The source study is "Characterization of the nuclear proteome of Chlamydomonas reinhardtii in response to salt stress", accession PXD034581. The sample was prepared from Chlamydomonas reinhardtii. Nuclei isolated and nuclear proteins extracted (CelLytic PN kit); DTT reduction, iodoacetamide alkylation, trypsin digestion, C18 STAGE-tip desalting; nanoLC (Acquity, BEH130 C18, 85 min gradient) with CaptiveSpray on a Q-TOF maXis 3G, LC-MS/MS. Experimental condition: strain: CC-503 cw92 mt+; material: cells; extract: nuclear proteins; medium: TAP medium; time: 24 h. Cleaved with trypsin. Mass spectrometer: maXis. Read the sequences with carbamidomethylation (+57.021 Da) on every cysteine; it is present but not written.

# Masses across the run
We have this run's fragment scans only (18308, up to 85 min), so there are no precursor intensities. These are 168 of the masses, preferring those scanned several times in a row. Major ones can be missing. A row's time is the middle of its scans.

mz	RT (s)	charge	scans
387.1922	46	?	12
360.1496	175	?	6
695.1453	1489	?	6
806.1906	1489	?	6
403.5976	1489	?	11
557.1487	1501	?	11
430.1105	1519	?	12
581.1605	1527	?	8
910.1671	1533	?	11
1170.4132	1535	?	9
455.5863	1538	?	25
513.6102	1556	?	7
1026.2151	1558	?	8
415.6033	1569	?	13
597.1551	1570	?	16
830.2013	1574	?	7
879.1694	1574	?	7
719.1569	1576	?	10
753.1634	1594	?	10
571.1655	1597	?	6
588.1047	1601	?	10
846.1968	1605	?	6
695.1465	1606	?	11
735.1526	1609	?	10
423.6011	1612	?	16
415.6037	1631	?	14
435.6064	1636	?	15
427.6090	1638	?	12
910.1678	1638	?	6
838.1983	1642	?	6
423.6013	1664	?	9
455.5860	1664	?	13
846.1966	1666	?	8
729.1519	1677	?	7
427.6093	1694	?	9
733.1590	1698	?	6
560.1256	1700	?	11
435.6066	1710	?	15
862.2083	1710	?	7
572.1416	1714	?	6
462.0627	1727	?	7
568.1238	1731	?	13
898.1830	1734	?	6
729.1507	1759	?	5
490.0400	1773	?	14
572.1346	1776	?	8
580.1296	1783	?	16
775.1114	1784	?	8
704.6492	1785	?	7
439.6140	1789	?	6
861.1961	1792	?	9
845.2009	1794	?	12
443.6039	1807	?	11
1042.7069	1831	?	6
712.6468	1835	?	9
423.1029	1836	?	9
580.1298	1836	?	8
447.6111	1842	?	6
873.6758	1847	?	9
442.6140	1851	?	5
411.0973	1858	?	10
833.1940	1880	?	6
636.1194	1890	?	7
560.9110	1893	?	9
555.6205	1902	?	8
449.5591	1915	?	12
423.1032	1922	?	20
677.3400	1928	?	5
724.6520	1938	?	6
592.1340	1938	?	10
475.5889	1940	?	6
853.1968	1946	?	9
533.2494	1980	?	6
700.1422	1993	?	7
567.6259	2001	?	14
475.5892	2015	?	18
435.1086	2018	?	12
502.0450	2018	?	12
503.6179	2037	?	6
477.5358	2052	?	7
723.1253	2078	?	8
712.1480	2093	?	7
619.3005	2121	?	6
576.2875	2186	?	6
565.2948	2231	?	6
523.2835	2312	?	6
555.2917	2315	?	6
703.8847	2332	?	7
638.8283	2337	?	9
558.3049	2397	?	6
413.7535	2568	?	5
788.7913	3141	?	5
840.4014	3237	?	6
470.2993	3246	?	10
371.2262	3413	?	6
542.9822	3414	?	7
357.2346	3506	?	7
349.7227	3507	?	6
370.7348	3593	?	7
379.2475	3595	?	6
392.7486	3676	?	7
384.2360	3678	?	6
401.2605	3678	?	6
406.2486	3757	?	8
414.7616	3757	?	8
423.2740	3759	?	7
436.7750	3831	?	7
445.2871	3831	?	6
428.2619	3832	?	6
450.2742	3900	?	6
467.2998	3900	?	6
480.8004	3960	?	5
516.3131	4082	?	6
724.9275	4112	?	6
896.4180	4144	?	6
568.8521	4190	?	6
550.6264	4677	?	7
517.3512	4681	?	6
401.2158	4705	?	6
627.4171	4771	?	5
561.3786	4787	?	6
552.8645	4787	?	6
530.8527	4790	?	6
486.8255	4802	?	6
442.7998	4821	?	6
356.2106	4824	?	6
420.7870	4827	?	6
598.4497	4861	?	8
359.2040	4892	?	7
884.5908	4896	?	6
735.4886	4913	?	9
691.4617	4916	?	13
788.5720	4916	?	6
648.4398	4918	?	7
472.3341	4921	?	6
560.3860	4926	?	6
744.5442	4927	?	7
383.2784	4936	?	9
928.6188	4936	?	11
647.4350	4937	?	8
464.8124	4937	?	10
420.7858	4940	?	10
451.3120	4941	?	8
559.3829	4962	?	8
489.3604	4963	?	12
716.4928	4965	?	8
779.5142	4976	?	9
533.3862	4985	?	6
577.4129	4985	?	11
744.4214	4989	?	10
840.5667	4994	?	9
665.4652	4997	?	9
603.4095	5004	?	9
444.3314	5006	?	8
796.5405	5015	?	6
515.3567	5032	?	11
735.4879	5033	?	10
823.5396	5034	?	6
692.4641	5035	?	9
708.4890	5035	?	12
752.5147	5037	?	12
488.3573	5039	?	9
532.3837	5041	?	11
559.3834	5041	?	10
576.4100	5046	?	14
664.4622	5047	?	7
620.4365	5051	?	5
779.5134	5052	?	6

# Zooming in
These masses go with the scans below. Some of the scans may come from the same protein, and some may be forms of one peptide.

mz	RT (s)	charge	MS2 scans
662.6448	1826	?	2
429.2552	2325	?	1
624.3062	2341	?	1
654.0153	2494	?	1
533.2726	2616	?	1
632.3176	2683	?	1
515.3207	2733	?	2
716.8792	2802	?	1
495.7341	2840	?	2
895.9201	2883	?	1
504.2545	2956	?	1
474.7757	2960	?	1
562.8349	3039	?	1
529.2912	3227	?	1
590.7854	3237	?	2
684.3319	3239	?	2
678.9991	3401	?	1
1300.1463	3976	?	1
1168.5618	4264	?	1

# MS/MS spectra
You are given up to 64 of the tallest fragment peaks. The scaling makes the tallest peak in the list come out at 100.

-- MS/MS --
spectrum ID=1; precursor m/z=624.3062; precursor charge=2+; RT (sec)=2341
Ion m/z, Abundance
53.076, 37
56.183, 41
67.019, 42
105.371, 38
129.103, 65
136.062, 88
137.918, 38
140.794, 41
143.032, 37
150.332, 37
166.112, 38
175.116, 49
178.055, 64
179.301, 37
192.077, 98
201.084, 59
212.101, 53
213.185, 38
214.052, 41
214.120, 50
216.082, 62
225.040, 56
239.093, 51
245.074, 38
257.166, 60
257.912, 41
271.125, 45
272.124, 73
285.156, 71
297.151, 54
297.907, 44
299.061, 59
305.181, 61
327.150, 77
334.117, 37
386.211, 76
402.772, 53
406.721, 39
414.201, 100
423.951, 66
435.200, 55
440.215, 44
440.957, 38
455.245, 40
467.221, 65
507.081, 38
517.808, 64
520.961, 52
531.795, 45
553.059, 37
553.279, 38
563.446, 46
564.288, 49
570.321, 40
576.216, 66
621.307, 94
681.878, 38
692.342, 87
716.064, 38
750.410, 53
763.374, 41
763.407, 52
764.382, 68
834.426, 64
Top hit: AAAAEAAAGGAGGFR [99%]
Ion assignments:
  175.116 y1
  214.120 b3
  272.124 internal-AAE
  285.156 b4
  414.201 b5
  467.221 b6-H2O
  553.279 y13 2+
  564.288 y6
  621.307 y7
  692.342 y8
  763.374 y9
  834.426 y10

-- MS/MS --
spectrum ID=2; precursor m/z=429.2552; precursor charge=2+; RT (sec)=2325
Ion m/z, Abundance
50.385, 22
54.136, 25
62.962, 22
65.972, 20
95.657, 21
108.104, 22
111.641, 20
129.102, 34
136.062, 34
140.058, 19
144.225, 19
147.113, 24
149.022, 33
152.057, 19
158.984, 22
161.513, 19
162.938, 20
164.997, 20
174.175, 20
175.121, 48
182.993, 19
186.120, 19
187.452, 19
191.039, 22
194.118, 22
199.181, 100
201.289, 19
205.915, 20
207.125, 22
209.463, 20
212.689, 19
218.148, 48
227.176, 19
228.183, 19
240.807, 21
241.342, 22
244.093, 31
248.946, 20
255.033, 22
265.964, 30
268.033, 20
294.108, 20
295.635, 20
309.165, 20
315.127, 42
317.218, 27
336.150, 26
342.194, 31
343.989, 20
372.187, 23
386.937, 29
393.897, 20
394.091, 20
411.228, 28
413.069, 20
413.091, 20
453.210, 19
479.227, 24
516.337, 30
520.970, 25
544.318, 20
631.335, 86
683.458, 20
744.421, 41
Top hit: LLDQAVAK [95%]
Ion assignments:
  129.102 y1-H2O
  147.113 y1
  186.120 y4-NH3 2+
  199.181 a2
  218.148 y2
  227.176 b2
  315.127 internal-DQA
  317.218 y3
  631.335 y6
  744.421 y7

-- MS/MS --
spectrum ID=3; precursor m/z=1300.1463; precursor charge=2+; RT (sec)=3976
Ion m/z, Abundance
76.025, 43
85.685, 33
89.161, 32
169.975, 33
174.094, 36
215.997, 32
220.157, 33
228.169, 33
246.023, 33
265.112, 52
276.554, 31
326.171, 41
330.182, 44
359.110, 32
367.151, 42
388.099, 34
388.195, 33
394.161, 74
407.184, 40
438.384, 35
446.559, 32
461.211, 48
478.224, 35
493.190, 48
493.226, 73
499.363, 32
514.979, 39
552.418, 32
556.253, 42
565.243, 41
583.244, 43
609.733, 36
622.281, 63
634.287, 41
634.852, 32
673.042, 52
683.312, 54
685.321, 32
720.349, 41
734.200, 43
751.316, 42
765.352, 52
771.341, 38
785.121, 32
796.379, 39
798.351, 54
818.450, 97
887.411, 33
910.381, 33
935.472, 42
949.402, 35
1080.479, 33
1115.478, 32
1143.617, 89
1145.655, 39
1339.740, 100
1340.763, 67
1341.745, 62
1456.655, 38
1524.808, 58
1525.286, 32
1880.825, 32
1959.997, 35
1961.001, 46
Top hit: TYEVFASNYGQPVPLDETSQLIK [90%]
Ion assignments:
  265.112 b2
  326.171 internal-PLD
  394.161 b3
  493.226 b4
  556.253 internal-PLDET
  622.281 b5-H2O
  798.351 b7
  818.450 y7
  1115.478 b10-NH3
  1143.617 y10
  1339.740 y12
  1456.655 b13
  1524.808 y14
  1959.997 y18
  1961.001 y18 M+1

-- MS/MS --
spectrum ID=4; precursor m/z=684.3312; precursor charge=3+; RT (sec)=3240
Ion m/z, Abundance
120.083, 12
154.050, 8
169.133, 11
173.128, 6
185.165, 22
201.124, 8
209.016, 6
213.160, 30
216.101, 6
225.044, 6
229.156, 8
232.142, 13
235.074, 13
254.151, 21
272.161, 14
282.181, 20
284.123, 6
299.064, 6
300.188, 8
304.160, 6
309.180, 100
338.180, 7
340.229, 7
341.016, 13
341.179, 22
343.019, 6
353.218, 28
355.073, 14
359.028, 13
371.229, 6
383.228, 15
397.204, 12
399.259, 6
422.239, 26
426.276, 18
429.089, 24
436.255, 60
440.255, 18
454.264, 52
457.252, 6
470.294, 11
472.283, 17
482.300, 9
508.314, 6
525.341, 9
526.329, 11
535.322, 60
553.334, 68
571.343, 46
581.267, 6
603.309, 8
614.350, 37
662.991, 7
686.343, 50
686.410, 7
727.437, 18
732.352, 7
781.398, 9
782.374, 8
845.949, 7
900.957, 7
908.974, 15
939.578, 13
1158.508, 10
Top hit: SM(+15.99)QQEFRPVTVEELEGR [90%]
Ion assignments:
  120.083 immonium F
  232.142 y2
  235.074 b2
  603.309 y5
  732.352 y6
  908.974 y15 2+

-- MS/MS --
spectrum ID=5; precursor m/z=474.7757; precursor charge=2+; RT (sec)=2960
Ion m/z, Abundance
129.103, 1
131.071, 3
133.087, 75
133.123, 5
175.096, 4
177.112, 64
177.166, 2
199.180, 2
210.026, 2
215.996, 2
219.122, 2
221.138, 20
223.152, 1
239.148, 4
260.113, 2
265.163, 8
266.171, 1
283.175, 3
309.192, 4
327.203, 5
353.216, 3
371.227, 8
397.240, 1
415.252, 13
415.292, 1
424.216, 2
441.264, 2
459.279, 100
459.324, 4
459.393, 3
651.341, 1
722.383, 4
Top hit: LLANLGYGK [90%]
Ion assignments:
  129.103 y1-H2O
  199.180 a2
  424.216 y4
  651.341 y6
  722.383 y7

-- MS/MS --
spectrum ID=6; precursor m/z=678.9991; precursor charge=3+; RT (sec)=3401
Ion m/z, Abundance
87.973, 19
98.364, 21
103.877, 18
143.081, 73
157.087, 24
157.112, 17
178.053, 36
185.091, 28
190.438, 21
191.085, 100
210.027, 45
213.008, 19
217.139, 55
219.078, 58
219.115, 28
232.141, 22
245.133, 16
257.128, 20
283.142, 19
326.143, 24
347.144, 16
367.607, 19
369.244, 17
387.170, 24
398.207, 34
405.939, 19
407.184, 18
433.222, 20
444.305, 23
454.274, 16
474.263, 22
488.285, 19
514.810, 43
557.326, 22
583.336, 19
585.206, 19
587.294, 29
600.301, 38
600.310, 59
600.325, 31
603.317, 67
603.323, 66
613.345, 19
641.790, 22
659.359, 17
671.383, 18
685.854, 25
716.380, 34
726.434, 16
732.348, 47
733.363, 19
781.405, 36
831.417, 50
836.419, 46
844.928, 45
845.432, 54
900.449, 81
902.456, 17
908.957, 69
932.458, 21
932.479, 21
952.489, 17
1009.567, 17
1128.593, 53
Against scan 4, this peptide measures about 16.00 Da lighter. Shared peaks include scan 4's y2, y5, y6 and y15 2+. Moved by the same mass: that scan's b2 to 219.078.
Top hit: SMQQEFRPVTVEELEGR [99%]
Ion assignments:
  191.085 a2
  219.078 b2
  232.141 y2
  347.144 b3
  454.274 internal-RPVT
  474.263 y4
  603.317 y5
  716.380 y12 2+
  732.348 y6
  831.417 y7
  836.419 y14-NH3 2+
  844.928 y14 2+
  845.432 y14 2+ M+1
  900.449 y15-NH3 2+
  908.957 y15 2+
  932.458 y8
  1128.593 y10

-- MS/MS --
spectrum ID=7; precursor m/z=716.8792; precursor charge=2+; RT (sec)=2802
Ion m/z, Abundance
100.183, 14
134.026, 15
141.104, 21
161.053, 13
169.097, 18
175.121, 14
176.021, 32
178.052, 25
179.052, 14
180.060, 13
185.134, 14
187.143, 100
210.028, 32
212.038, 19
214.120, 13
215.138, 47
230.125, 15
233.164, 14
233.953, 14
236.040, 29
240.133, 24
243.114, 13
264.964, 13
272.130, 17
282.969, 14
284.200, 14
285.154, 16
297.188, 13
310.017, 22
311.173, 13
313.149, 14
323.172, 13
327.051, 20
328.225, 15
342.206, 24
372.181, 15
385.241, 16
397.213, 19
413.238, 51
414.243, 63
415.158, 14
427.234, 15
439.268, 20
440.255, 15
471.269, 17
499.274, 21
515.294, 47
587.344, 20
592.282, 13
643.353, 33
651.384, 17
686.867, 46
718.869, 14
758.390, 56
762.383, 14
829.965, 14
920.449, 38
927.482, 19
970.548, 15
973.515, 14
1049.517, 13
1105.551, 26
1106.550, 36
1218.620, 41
Top hit: TLLGQYNQTPAAR [99%]
Ion assignments:
  175.121 y1
  187.143 a2
  215.138 b2
  240.133 internal-PAA
  328.225 b3
  385.241 b4
  397.213 y4-NH3
  414.243 y4
  515.294 y5
  643.353 y6
  920.449 y8
  1105.551 y10
  1106.550 y10 M+1
  1218.620 y11

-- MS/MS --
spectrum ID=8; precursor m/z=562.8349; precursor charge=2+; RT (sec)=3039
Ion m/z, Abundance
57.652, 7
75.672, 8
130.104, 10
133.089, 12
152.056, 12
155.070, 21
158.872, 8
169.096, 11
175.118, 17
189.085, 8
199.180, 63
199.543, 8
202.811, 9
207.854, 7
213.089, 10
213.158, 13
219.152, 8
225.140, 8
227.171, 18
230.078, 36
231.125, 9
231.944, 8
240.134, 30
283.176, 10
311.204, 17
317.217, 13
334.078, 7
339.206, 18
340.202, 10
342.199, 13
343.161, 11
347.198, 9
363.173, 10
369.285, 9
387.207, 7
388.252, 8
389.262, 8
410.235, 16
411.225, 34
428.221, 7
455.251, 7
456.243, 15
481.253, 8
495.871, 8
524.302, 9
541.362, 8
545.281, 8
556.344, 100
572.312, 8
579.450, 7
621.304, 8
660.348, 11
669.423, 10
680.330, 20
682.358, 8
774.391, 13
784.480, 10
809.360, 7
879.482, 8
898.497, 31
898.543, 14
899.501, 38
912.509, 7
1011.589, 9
Top hit: LIDNIPAAVAK [99%]
Ion assignments:
  199.180 a2
  227.171 b2
  240.134 internal-PAA
  317.217 y3
  342.199 b3
  343.161 internal-IDN
  388.252 y4
  410.235 internal-PAAVA
  456.243 b4
  556.344 y6
  669.423 y7
  898.497 y9
  1011.589 y10

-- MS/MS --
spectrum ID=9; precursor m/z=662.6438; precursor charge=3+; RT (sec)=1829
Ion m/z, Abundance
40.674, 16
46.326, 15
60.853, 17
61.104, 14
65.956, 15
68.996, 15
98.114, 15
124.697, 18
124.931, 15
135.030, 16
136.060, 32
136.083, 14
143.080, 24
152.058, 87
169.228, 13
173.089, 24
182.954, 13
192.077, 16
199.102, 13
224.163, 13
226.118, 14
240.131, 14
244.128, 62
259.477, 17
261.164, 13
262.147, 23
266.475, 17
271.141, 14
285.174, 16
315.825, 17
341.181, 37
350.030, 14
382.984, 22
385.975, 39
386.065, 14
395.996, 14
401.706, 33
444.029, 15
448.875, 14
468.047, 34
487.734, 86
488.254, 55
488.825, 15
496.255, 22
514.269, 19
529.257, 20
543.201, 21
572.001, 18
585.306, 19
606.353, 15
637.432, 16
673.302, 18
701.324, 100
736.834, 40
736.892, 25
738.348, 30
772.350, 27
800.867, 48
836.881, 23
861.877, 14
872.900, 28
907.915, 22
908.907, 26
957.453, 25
Top hit: TAAAAGAAGPSADGDASRPESR [90%]
Ion assignments:
  173.089 b2
  226.118 b3-H2O
  244.128 b3
  262.147 y2
  271.141 internal-AAAG
  401.706 y7 2+
  487.734 y9 2+
  488.254 y4
  496.255 b7-H2O
  514.269 b7
  543.201 internal-PSADGD
  585.306 b8
  701.324 y14 2+
  736.834 y15 2+
  772.350 y16 2+
  800.867 y17 2+
  957.453 y9-NH3

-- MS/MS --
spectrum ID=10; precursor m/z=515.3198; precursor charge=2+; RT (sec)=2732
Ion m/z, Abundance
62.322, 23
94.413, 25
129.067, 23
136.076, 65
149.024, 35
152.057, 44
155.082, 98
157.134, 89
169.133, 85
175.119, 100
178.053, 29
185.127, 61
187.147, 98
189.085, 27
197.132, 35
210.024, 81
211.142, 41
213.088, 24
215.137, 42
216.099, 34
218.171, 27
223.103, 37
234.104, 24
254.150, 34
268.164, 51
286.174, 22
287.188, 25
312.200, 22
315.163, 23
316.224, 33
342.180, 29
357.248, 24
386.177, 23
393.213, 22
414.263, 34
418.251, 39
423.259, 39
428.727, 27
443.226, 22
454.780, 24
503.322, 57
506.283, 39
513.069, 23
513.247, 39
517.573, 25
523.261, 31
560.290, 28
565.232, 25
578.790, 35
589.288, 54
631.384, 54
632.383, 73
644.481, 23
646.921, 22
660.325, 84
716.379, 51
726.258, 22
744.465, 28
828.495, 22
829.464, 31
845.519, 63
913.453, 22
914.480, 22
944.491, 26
Top hit: ALTLQSLKR [98%]
Ion assignments:
  157.134 a2
  175.119 y1
  185.127 b2
  268.164 b3-H2O
  286.174 b3
  414.263 y7-H2O 2+
  423.259 y7 2+
  503.322 y4
  631.384 y5
  744.465 y6
  828.495 y7-NH3
  845.519 y7

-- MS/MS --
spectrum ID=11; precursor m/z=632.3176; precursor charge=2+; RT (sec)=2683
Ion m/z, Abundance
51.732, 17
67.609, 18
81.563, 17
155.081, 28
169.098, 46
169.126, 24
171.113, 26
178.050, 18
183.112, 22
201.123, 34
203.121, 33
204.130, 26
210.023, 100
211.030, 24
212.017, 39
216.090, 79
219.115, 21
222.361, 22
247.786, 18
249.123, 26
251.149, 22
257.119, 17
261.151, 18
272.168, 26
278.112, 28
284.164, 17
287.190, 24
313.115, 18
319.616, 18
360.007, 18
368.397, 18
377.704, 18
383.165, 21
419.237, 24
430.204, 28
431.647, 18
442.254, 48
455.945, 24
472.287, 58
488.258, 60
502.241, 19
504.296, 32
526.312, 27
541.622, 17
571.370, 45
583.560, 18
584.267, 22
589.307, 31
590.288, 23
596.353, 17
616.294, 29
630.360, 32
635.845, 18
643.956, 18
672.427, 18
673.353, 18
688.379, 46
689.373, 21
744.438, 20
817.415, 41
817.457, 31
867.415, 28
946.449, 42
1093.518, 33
Top hit: VAFEEVTAQNR [99%]
Ion assignments:
  171.113 b2
  488.258 y4
  589.307 y5
  688.379 y6
  817.415 y7
  946.449 y8
  1093.518 y9

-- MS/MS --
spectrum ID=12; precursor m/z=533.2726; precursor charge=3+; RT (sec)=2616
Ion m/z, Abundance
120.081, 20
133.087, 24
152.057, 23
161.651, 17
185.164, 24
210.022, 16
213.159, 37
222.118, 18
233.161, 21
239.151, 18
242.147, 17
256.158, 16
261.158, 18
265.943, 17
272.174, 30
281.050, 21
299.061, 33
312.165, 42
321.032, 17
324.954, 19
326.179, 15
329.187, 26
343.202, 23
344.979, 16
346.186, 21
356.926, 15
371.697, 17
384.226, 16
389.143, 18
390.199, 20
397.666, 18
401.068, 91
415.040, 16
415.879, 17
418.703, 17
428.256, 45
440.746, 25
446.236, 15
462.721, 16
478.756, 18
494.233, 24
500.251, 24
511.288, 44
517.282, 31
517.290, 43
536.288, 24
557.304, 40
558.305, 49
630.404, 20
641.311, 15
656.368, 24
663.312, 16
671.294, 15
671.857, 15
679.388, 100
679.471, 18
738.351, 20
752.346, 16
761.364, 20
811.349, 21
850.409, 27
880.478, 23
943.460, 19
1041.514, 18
Top hit: KTDPDNASLVEVGPR [90%]
Ion assignments:
  272.174 y2
  312.165 y3-NH3
  329.187 y3
  428.256 y4
  462.721 b9-H2O 2+
  557.304 y5
  656.368 y6
  671.294 b6
  811.349 b8-H2O
  1041.514 b10

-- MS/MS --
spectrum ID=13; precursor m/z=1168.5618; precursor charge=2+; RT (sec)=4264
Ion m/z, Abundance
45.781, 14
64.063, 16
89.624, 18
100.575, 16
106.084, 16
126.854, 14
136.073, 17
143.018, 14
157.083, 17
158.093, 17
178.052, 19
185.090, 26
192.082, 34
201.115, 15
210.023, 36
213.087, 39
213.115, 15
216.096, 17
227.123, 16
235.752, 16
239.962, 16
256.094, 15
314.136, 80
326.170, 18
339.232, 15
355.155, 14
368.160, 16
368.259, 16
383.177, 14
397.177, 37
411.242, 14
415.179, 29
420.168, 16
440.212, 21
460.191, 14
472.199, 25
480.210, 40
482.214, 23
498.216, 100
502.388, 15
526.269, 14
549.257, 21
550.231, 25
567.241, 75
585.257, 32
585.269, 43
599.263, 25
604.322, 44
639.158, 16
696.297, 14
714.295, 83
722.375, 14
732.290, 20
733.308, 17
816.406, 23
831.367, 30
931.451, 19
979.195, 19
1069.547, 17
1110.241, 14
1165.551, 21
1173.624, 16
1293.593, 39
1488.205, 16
Top hit: (+42.01)-AAETTSEVVIESFNPDLSADAK [90%]
Ion assignments:
  185.090 b2
  314.136 b3
  326.170 internal-PDL
  397.177 b4-H2O
  415.179 b4
  440.212 internal-NPDL
  498.216 b5-H2O
  585.257 b6-H2O
  599.263 internal-PDLSAD
  604.322 y6
  714.295 b7-H2O
  732.290 b7
  816.406 y8
  831.367 b8
  1293.593 y12

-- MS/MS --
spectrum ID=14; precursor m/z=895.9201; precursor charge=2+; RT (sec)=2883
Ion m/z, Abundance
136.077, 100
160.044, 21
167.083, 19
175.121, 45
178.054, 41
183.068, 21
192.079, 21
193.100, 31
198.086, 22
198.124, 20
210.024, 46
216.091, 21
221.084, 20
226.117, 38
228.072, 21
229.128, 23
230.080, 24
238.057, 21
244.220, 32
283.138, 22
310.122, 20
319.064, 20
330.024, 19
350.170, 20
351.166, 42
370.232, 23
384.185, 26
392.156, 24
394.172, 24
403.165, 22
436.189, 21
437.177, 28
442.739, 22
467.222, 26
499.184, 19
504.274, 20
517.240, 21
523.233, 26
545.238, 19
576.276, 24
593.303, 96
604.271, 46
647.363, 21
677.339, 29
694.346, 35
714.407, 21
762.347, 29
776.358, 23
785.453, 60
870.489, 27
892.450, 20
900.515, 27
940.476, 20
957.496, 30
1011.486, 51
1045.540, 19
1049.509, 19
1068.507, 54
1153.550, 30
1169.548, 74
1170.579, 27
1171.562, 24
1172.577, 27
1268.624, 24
Top hit: TGGYGSVTGPYGTPSYAR [90%]
Ion assignments:
  136.077 immonium Y
  175.121 y1
  198.086 b3-H2O
  229.128 y2-NH3
  436.189 b5
  576.276 y5-NH3
  593.303 y5
  604.271 b7-H2O
  677.339 y6-NH3
  694.346 y6
  762.347 b9-H2O
  1011.486 y9
  1068.507 y10
  1169.548 y11
  1268.624 y12

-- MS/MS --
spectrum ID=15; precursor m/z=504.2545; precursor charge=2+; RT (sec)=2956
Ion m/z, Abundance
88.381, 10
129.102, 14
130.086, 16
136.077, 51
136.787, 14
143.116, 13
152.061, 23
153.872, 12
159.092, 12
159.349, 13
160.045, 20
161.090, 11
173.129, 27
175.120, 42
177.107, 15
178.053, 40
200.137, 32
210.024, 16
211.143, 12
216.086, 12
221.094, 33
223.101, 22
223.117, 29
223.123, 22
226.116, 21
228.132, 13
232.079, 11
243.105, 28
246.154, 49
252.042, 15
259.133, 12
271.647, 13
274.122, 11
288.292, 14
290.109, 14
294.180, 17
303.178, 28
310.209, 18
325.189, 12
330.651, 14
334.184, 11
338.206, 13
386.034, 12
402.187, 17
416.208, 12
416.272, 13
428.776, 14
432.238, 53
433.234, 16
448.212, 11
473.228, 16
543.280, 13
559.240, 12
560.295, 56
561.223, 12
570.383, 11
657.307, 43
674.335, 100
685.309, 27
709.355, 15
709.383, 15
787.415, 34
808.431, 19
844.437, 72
Top hit: YGLNQWAR [99%]
Ion assignments:
  136.077 immonium Y
  159.092 immonium W
  175.120 y1
  200.137 internal-LN-CO
  221.094 b2
  228.132 internal-LN
  246.154 y2
  432.238 y3
  448.212 b4
  559.240 b5-NH3
  560.295 y4
  657.307 y5-NH3
  674.335 y5
  787.415 y6
  844.437 y7

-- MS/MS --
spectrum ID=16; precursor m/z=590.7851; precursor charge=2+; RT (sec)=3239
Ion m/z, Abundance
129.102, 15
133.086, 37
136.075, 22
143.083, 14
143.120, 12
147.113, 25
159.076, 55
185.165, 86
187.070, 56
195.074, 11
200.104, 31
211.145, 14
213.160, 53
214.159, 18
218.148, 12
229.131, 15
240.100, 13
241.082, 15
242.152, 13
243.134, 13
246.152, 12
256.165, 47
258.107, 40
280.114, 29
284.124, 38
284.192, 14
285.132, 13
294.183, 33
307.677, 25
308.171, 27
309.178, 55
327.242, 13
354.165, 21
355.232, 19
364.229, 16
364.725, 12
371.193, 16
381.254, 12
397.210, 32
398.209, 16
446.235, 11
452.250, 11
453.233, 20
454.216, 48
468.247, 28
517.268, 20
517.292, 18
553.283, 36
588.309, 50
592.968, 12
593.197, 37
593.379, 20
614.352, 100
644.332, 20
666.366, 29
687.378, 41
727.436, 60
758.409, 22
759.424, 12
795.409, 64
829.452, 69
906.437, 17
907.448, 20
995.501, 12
Top hit: DAAQELVCFK [99%]
Ion assignments:
  129.102 y1-H2O
  147.113 y1
  159.076 a2
  187.070 b2
  240.100 b3-H2O
  258.107 b3
  294.183 y2
  371.193 internal-QEL
  398.209 y6 2+
  453.233 y7-H2O 2+
  454.216 y3
  553.283 y4
  666.366 y5
  795.409 y6
  906.437 y7-NH3

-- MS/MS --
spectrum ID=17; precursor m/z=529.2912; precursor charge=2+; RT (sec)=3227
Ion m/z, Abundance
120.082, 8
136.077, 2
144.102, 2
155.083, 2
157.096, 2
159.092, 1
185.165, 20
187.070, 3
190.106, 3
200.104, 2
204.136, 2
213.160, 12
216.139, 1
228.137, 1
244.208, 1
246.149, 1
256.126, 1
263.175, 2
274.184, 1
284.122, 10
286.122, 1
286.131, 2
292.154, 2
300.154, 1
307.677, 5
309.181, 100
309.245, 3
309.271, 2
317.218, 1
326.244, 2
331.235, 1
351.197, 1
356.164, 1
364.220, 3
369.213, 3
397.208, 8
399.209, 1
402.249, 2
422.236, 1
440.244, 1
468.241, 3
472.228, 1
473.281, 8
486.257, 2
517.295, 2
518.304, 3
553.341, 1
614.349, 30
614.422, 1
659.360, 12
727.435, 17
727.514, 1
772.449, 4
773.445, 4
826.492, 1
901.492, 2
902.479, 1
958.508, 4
Top hit: VGELWAQVR [90%]
Ion assignments:
  157.096 b2
  159.092 immonium W
  274.184 y2
  402.249 y3
  473.281 y4
  659.360 y5
  772.449 y6
  901.492 y7
  958.508 y8

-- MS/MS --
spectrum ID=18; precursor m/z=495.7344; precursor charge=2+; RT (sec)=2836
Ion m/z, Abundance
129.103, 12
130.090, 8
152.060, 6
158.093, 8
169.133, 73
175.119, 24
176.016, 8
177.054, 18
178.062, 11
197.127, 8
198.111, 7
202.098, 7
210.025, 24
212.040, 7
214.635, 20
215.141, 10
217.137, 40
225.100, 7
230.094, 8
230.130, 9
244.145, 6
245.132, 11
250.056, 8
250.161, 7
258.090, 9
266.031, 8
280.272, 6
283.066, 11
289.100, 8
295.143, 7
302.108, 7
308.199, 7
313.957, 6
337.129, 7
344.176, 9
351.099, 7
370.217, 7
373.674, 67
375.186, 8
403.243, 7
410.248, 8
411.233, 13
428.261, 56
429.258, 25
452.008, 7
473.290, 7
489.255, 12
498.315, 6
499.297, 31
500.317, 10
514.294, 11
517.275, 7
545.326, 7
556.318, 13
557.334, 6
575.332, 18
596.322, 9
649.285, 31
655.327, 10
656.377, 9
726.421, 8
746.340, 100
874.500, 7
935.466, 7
Top hit: LMPCQWR [50%]
Ion assignments:
  158.093 y1-NH3
  175.119 y1
  217.137 a2
  245.132 b2
  373.674 y5 2+
  489.255 y3
  649.285 y4
  746.340 y5

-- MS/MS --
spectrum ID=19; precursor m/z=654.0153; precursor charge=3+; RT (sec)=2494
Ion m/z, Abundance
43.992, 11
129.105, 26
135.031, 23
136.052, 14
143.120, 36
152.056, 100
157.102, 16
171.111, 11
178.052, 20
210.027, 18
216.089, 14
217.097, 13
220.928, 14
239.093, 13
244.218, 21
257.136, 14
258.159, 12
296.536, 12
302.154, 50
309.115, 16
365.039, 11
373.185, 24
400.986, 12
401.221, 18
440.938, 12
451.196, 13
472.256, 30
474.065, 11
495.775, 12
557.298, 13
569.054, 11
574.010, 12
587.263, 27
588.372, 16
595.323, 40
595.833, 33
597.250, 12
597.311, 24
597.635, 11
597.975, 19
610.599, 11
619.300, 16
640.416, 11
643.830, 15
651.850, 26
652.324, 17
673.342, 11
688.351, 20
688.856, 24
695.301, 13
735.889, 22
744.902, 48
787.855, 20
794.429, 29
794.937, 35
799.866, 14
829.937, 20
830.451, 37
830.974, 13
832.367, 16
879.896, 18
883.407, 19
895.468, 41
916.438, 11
Top hit: AVMAVIADKGGNSSAAVSRR [90%]
Ion assignments:
  143.120 a2
  171.111 b2
  302.154 b3
  373.185 b4
  401.221 y3-NH3
  472.256 b5
  595.323 y12 2+
  597.311 y18 3+
  643.830 y13-H2O 2+
  688.351 y14 2+
  688.856 y14 2+ M+1
  735.889 y15-H2O 2+
  744.902 y15 2+
  794.429 y16 2+
  794.937 y16 2+ M+1
  829.937 y17 2+
  895.468 y18 2+

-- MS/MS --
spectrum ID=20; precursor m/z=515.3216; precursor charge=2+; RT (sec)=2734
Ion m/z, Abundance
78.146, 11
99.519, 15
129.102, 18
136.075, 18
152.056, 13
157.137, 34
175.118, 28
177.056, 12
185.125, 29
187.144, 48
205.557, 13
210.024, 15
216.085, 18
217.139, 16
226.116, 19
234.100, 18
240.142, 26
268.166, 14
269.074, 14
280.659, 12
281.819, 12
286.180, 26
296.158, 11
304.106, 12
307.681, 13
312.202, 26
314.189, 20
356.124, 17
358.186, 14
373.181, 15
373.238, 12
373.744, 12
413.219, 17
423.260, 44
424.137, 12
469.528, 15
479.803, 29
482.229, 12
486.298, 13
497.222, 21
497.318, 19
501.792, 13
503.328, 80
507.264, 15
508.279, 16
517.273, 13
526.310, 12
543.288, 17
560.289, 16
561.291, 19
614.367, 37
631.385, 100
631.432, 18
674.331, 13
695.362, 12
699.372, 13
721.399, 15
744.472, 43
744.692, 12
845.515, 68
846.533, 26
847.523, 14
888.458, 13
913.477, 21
The same precursor as scan 10 and at about the same time. Shared peaks include that scan's b2, b3, y1, y4, y5, y6, y7 and y7 2+.
Top hit: ALTLQSLKR [99%]
Ion assignments:
  175.118 y1
  185.125 b2
  268.166 b3-H2O
  286.180 b3
  307.681 y5-NH3 2+
  423.260 y7 2+
  479.803 y8 2+
  486.298 y4-NH3
  503.328 y4
  614.367 y5-NH3
  631.385 y5
  744.472 y6
  845.515 y7

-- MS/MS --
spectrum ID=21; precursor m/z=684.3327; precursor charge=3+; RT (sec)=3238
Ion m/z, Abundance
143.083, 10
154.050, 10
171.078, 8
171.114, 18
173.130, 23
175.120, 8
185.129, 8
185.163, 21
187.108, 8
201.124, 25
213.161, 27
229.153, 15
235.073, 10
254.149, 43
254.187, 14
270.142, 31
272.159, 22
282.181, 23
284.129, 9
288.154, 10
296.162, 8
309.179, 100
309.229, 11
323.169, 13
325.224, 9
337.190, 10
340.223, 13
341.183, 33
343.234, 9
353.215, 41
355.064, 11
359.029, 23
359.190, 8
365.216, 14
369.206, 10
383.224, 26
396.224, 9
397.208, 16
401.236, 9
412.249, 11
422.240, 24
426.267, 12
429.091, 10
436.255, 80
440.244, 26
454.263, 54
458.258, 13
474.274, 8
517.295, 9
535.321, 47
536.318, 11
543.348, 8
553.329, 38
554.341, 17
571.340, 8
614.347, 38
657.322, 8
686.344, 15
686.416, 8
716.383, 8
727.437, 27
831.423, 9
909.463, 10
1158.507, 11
Compared with scan 6, the neutral mass is about 16.00 Da heavier. Recurring here: that scan's y4, y7 and y12 2+. Moved by the same mass: that scan's b2 to 235.073.
Top hit: SM(+15.99)QQEFRPVTVEELEGR [90%]
Ion assignments:
  171.078 b2-CH4SO
  175.120 y1
  235.073 b2
  474.274 y4
  716.383 y12 2+
  831.423 y7

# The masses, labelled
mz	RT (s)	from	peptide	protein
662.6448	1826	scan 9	TAAAAGAAGPSADGDASRPESR	Uncharacterized protein (A0A2K3DAW8)
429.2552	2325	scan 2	LLDQAVAK	Uncharacterized protein (A0A2K3DYR4)
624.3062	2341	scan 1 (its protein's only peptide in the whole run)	AAAAEAAAGGAGGFR	Uncharacterized protein (A0A2K3DV59) (rests on one peptide)
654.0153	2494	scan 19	AVMAVIADKGGNSSAAVSRR	Uncharacterized protein (A0A2K3DAW8)
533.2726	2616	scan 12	KTDPDNASLVEVGPR	Brix domain-containing protein (A0A2K3E1Y3)
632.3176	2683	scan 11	VAFEEVTAQNR	Uncharacterized protein (A0A2K3D6F9)
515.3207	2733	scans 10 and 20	ALTLQSLKR	Uncharacterized protein (A0A2K3DAW8)
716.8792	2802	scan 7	TLLGQYNQTPAAR	Uncharacterized protein (A0A2K3DYR4)
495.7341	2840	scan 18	LMPCQWR (uncertain)	Uncharacterized protein (A0A2K3DYR4), if the peptide is right
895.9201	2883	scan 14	TGGYGSVTGPYGTPSYAR	Uncharacterized protein (A0A2K3D6F9)
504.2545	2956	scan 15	YGLNQWAR	Uncharacterized protein (A0A2K3DYR4)
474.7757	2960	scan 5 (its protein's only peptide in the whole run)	LLANLGYGK	Pseudouridine synthase RsuA/RluA-like domain-containing protein (A0A2K3DJ72) (rests on one peptide)
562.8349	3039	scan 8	LIDNIPAAVAK	Uncharacterized protein (A0A2K3DAW8)
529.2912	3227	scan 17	VGELWAQVR	Uncharacterized protein (A0A2K3DYR4)
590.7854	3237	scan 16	DAAQELVCFK	Uncharacterized protein (A0A2K3DYR4)
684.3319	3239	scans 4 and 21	SM(+15.99)QQEFRPVTVEELEGR	Uncharacterized protein (A0A2K3DYR4)
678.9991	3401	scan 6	SMQQEFRPVTVEELEGR	Uncharacterized protein (A0A2K3DYR4)
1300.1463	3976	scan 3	TYEVFASNYGQPVPLDETSQLIK	Uncharacterized protein (A0A2K3DAW8)
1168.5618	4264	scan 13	(+42.01)-AAETTSEVVIESFNPDLSADAK	Uncharacterized protein (A0A2K3DAW8)

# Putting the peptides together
- Scans 2, 4, 6, 7, 15, 16, 17 and 21: 6 peptides of Uncharacterized protein (CHLRE_03g197350v5, A0A2K3DYR4). These scans cover residues 25-32, 102-109, 235-251, 336-348 and 758-776 of its 833 residues. Scan 18 may belong here too.
- Scans 3, 8, 9, 10, 13, 19 and 20: 6 peptides of Uncharacterized protein (CHLRE_10g446900v5, A0A2K3DAW8). These scans cover residues 2-23, 27-58, 94-115, 121-131 and 164-183 of its 518 residues.
- Scans 11 and 14: 2 peptides of Uncharacterized protein (CHLRE_12g547651v5, A0A2K3D6F9). These scans cover residues 466-476 and 1071-1088 of its 2939 residues.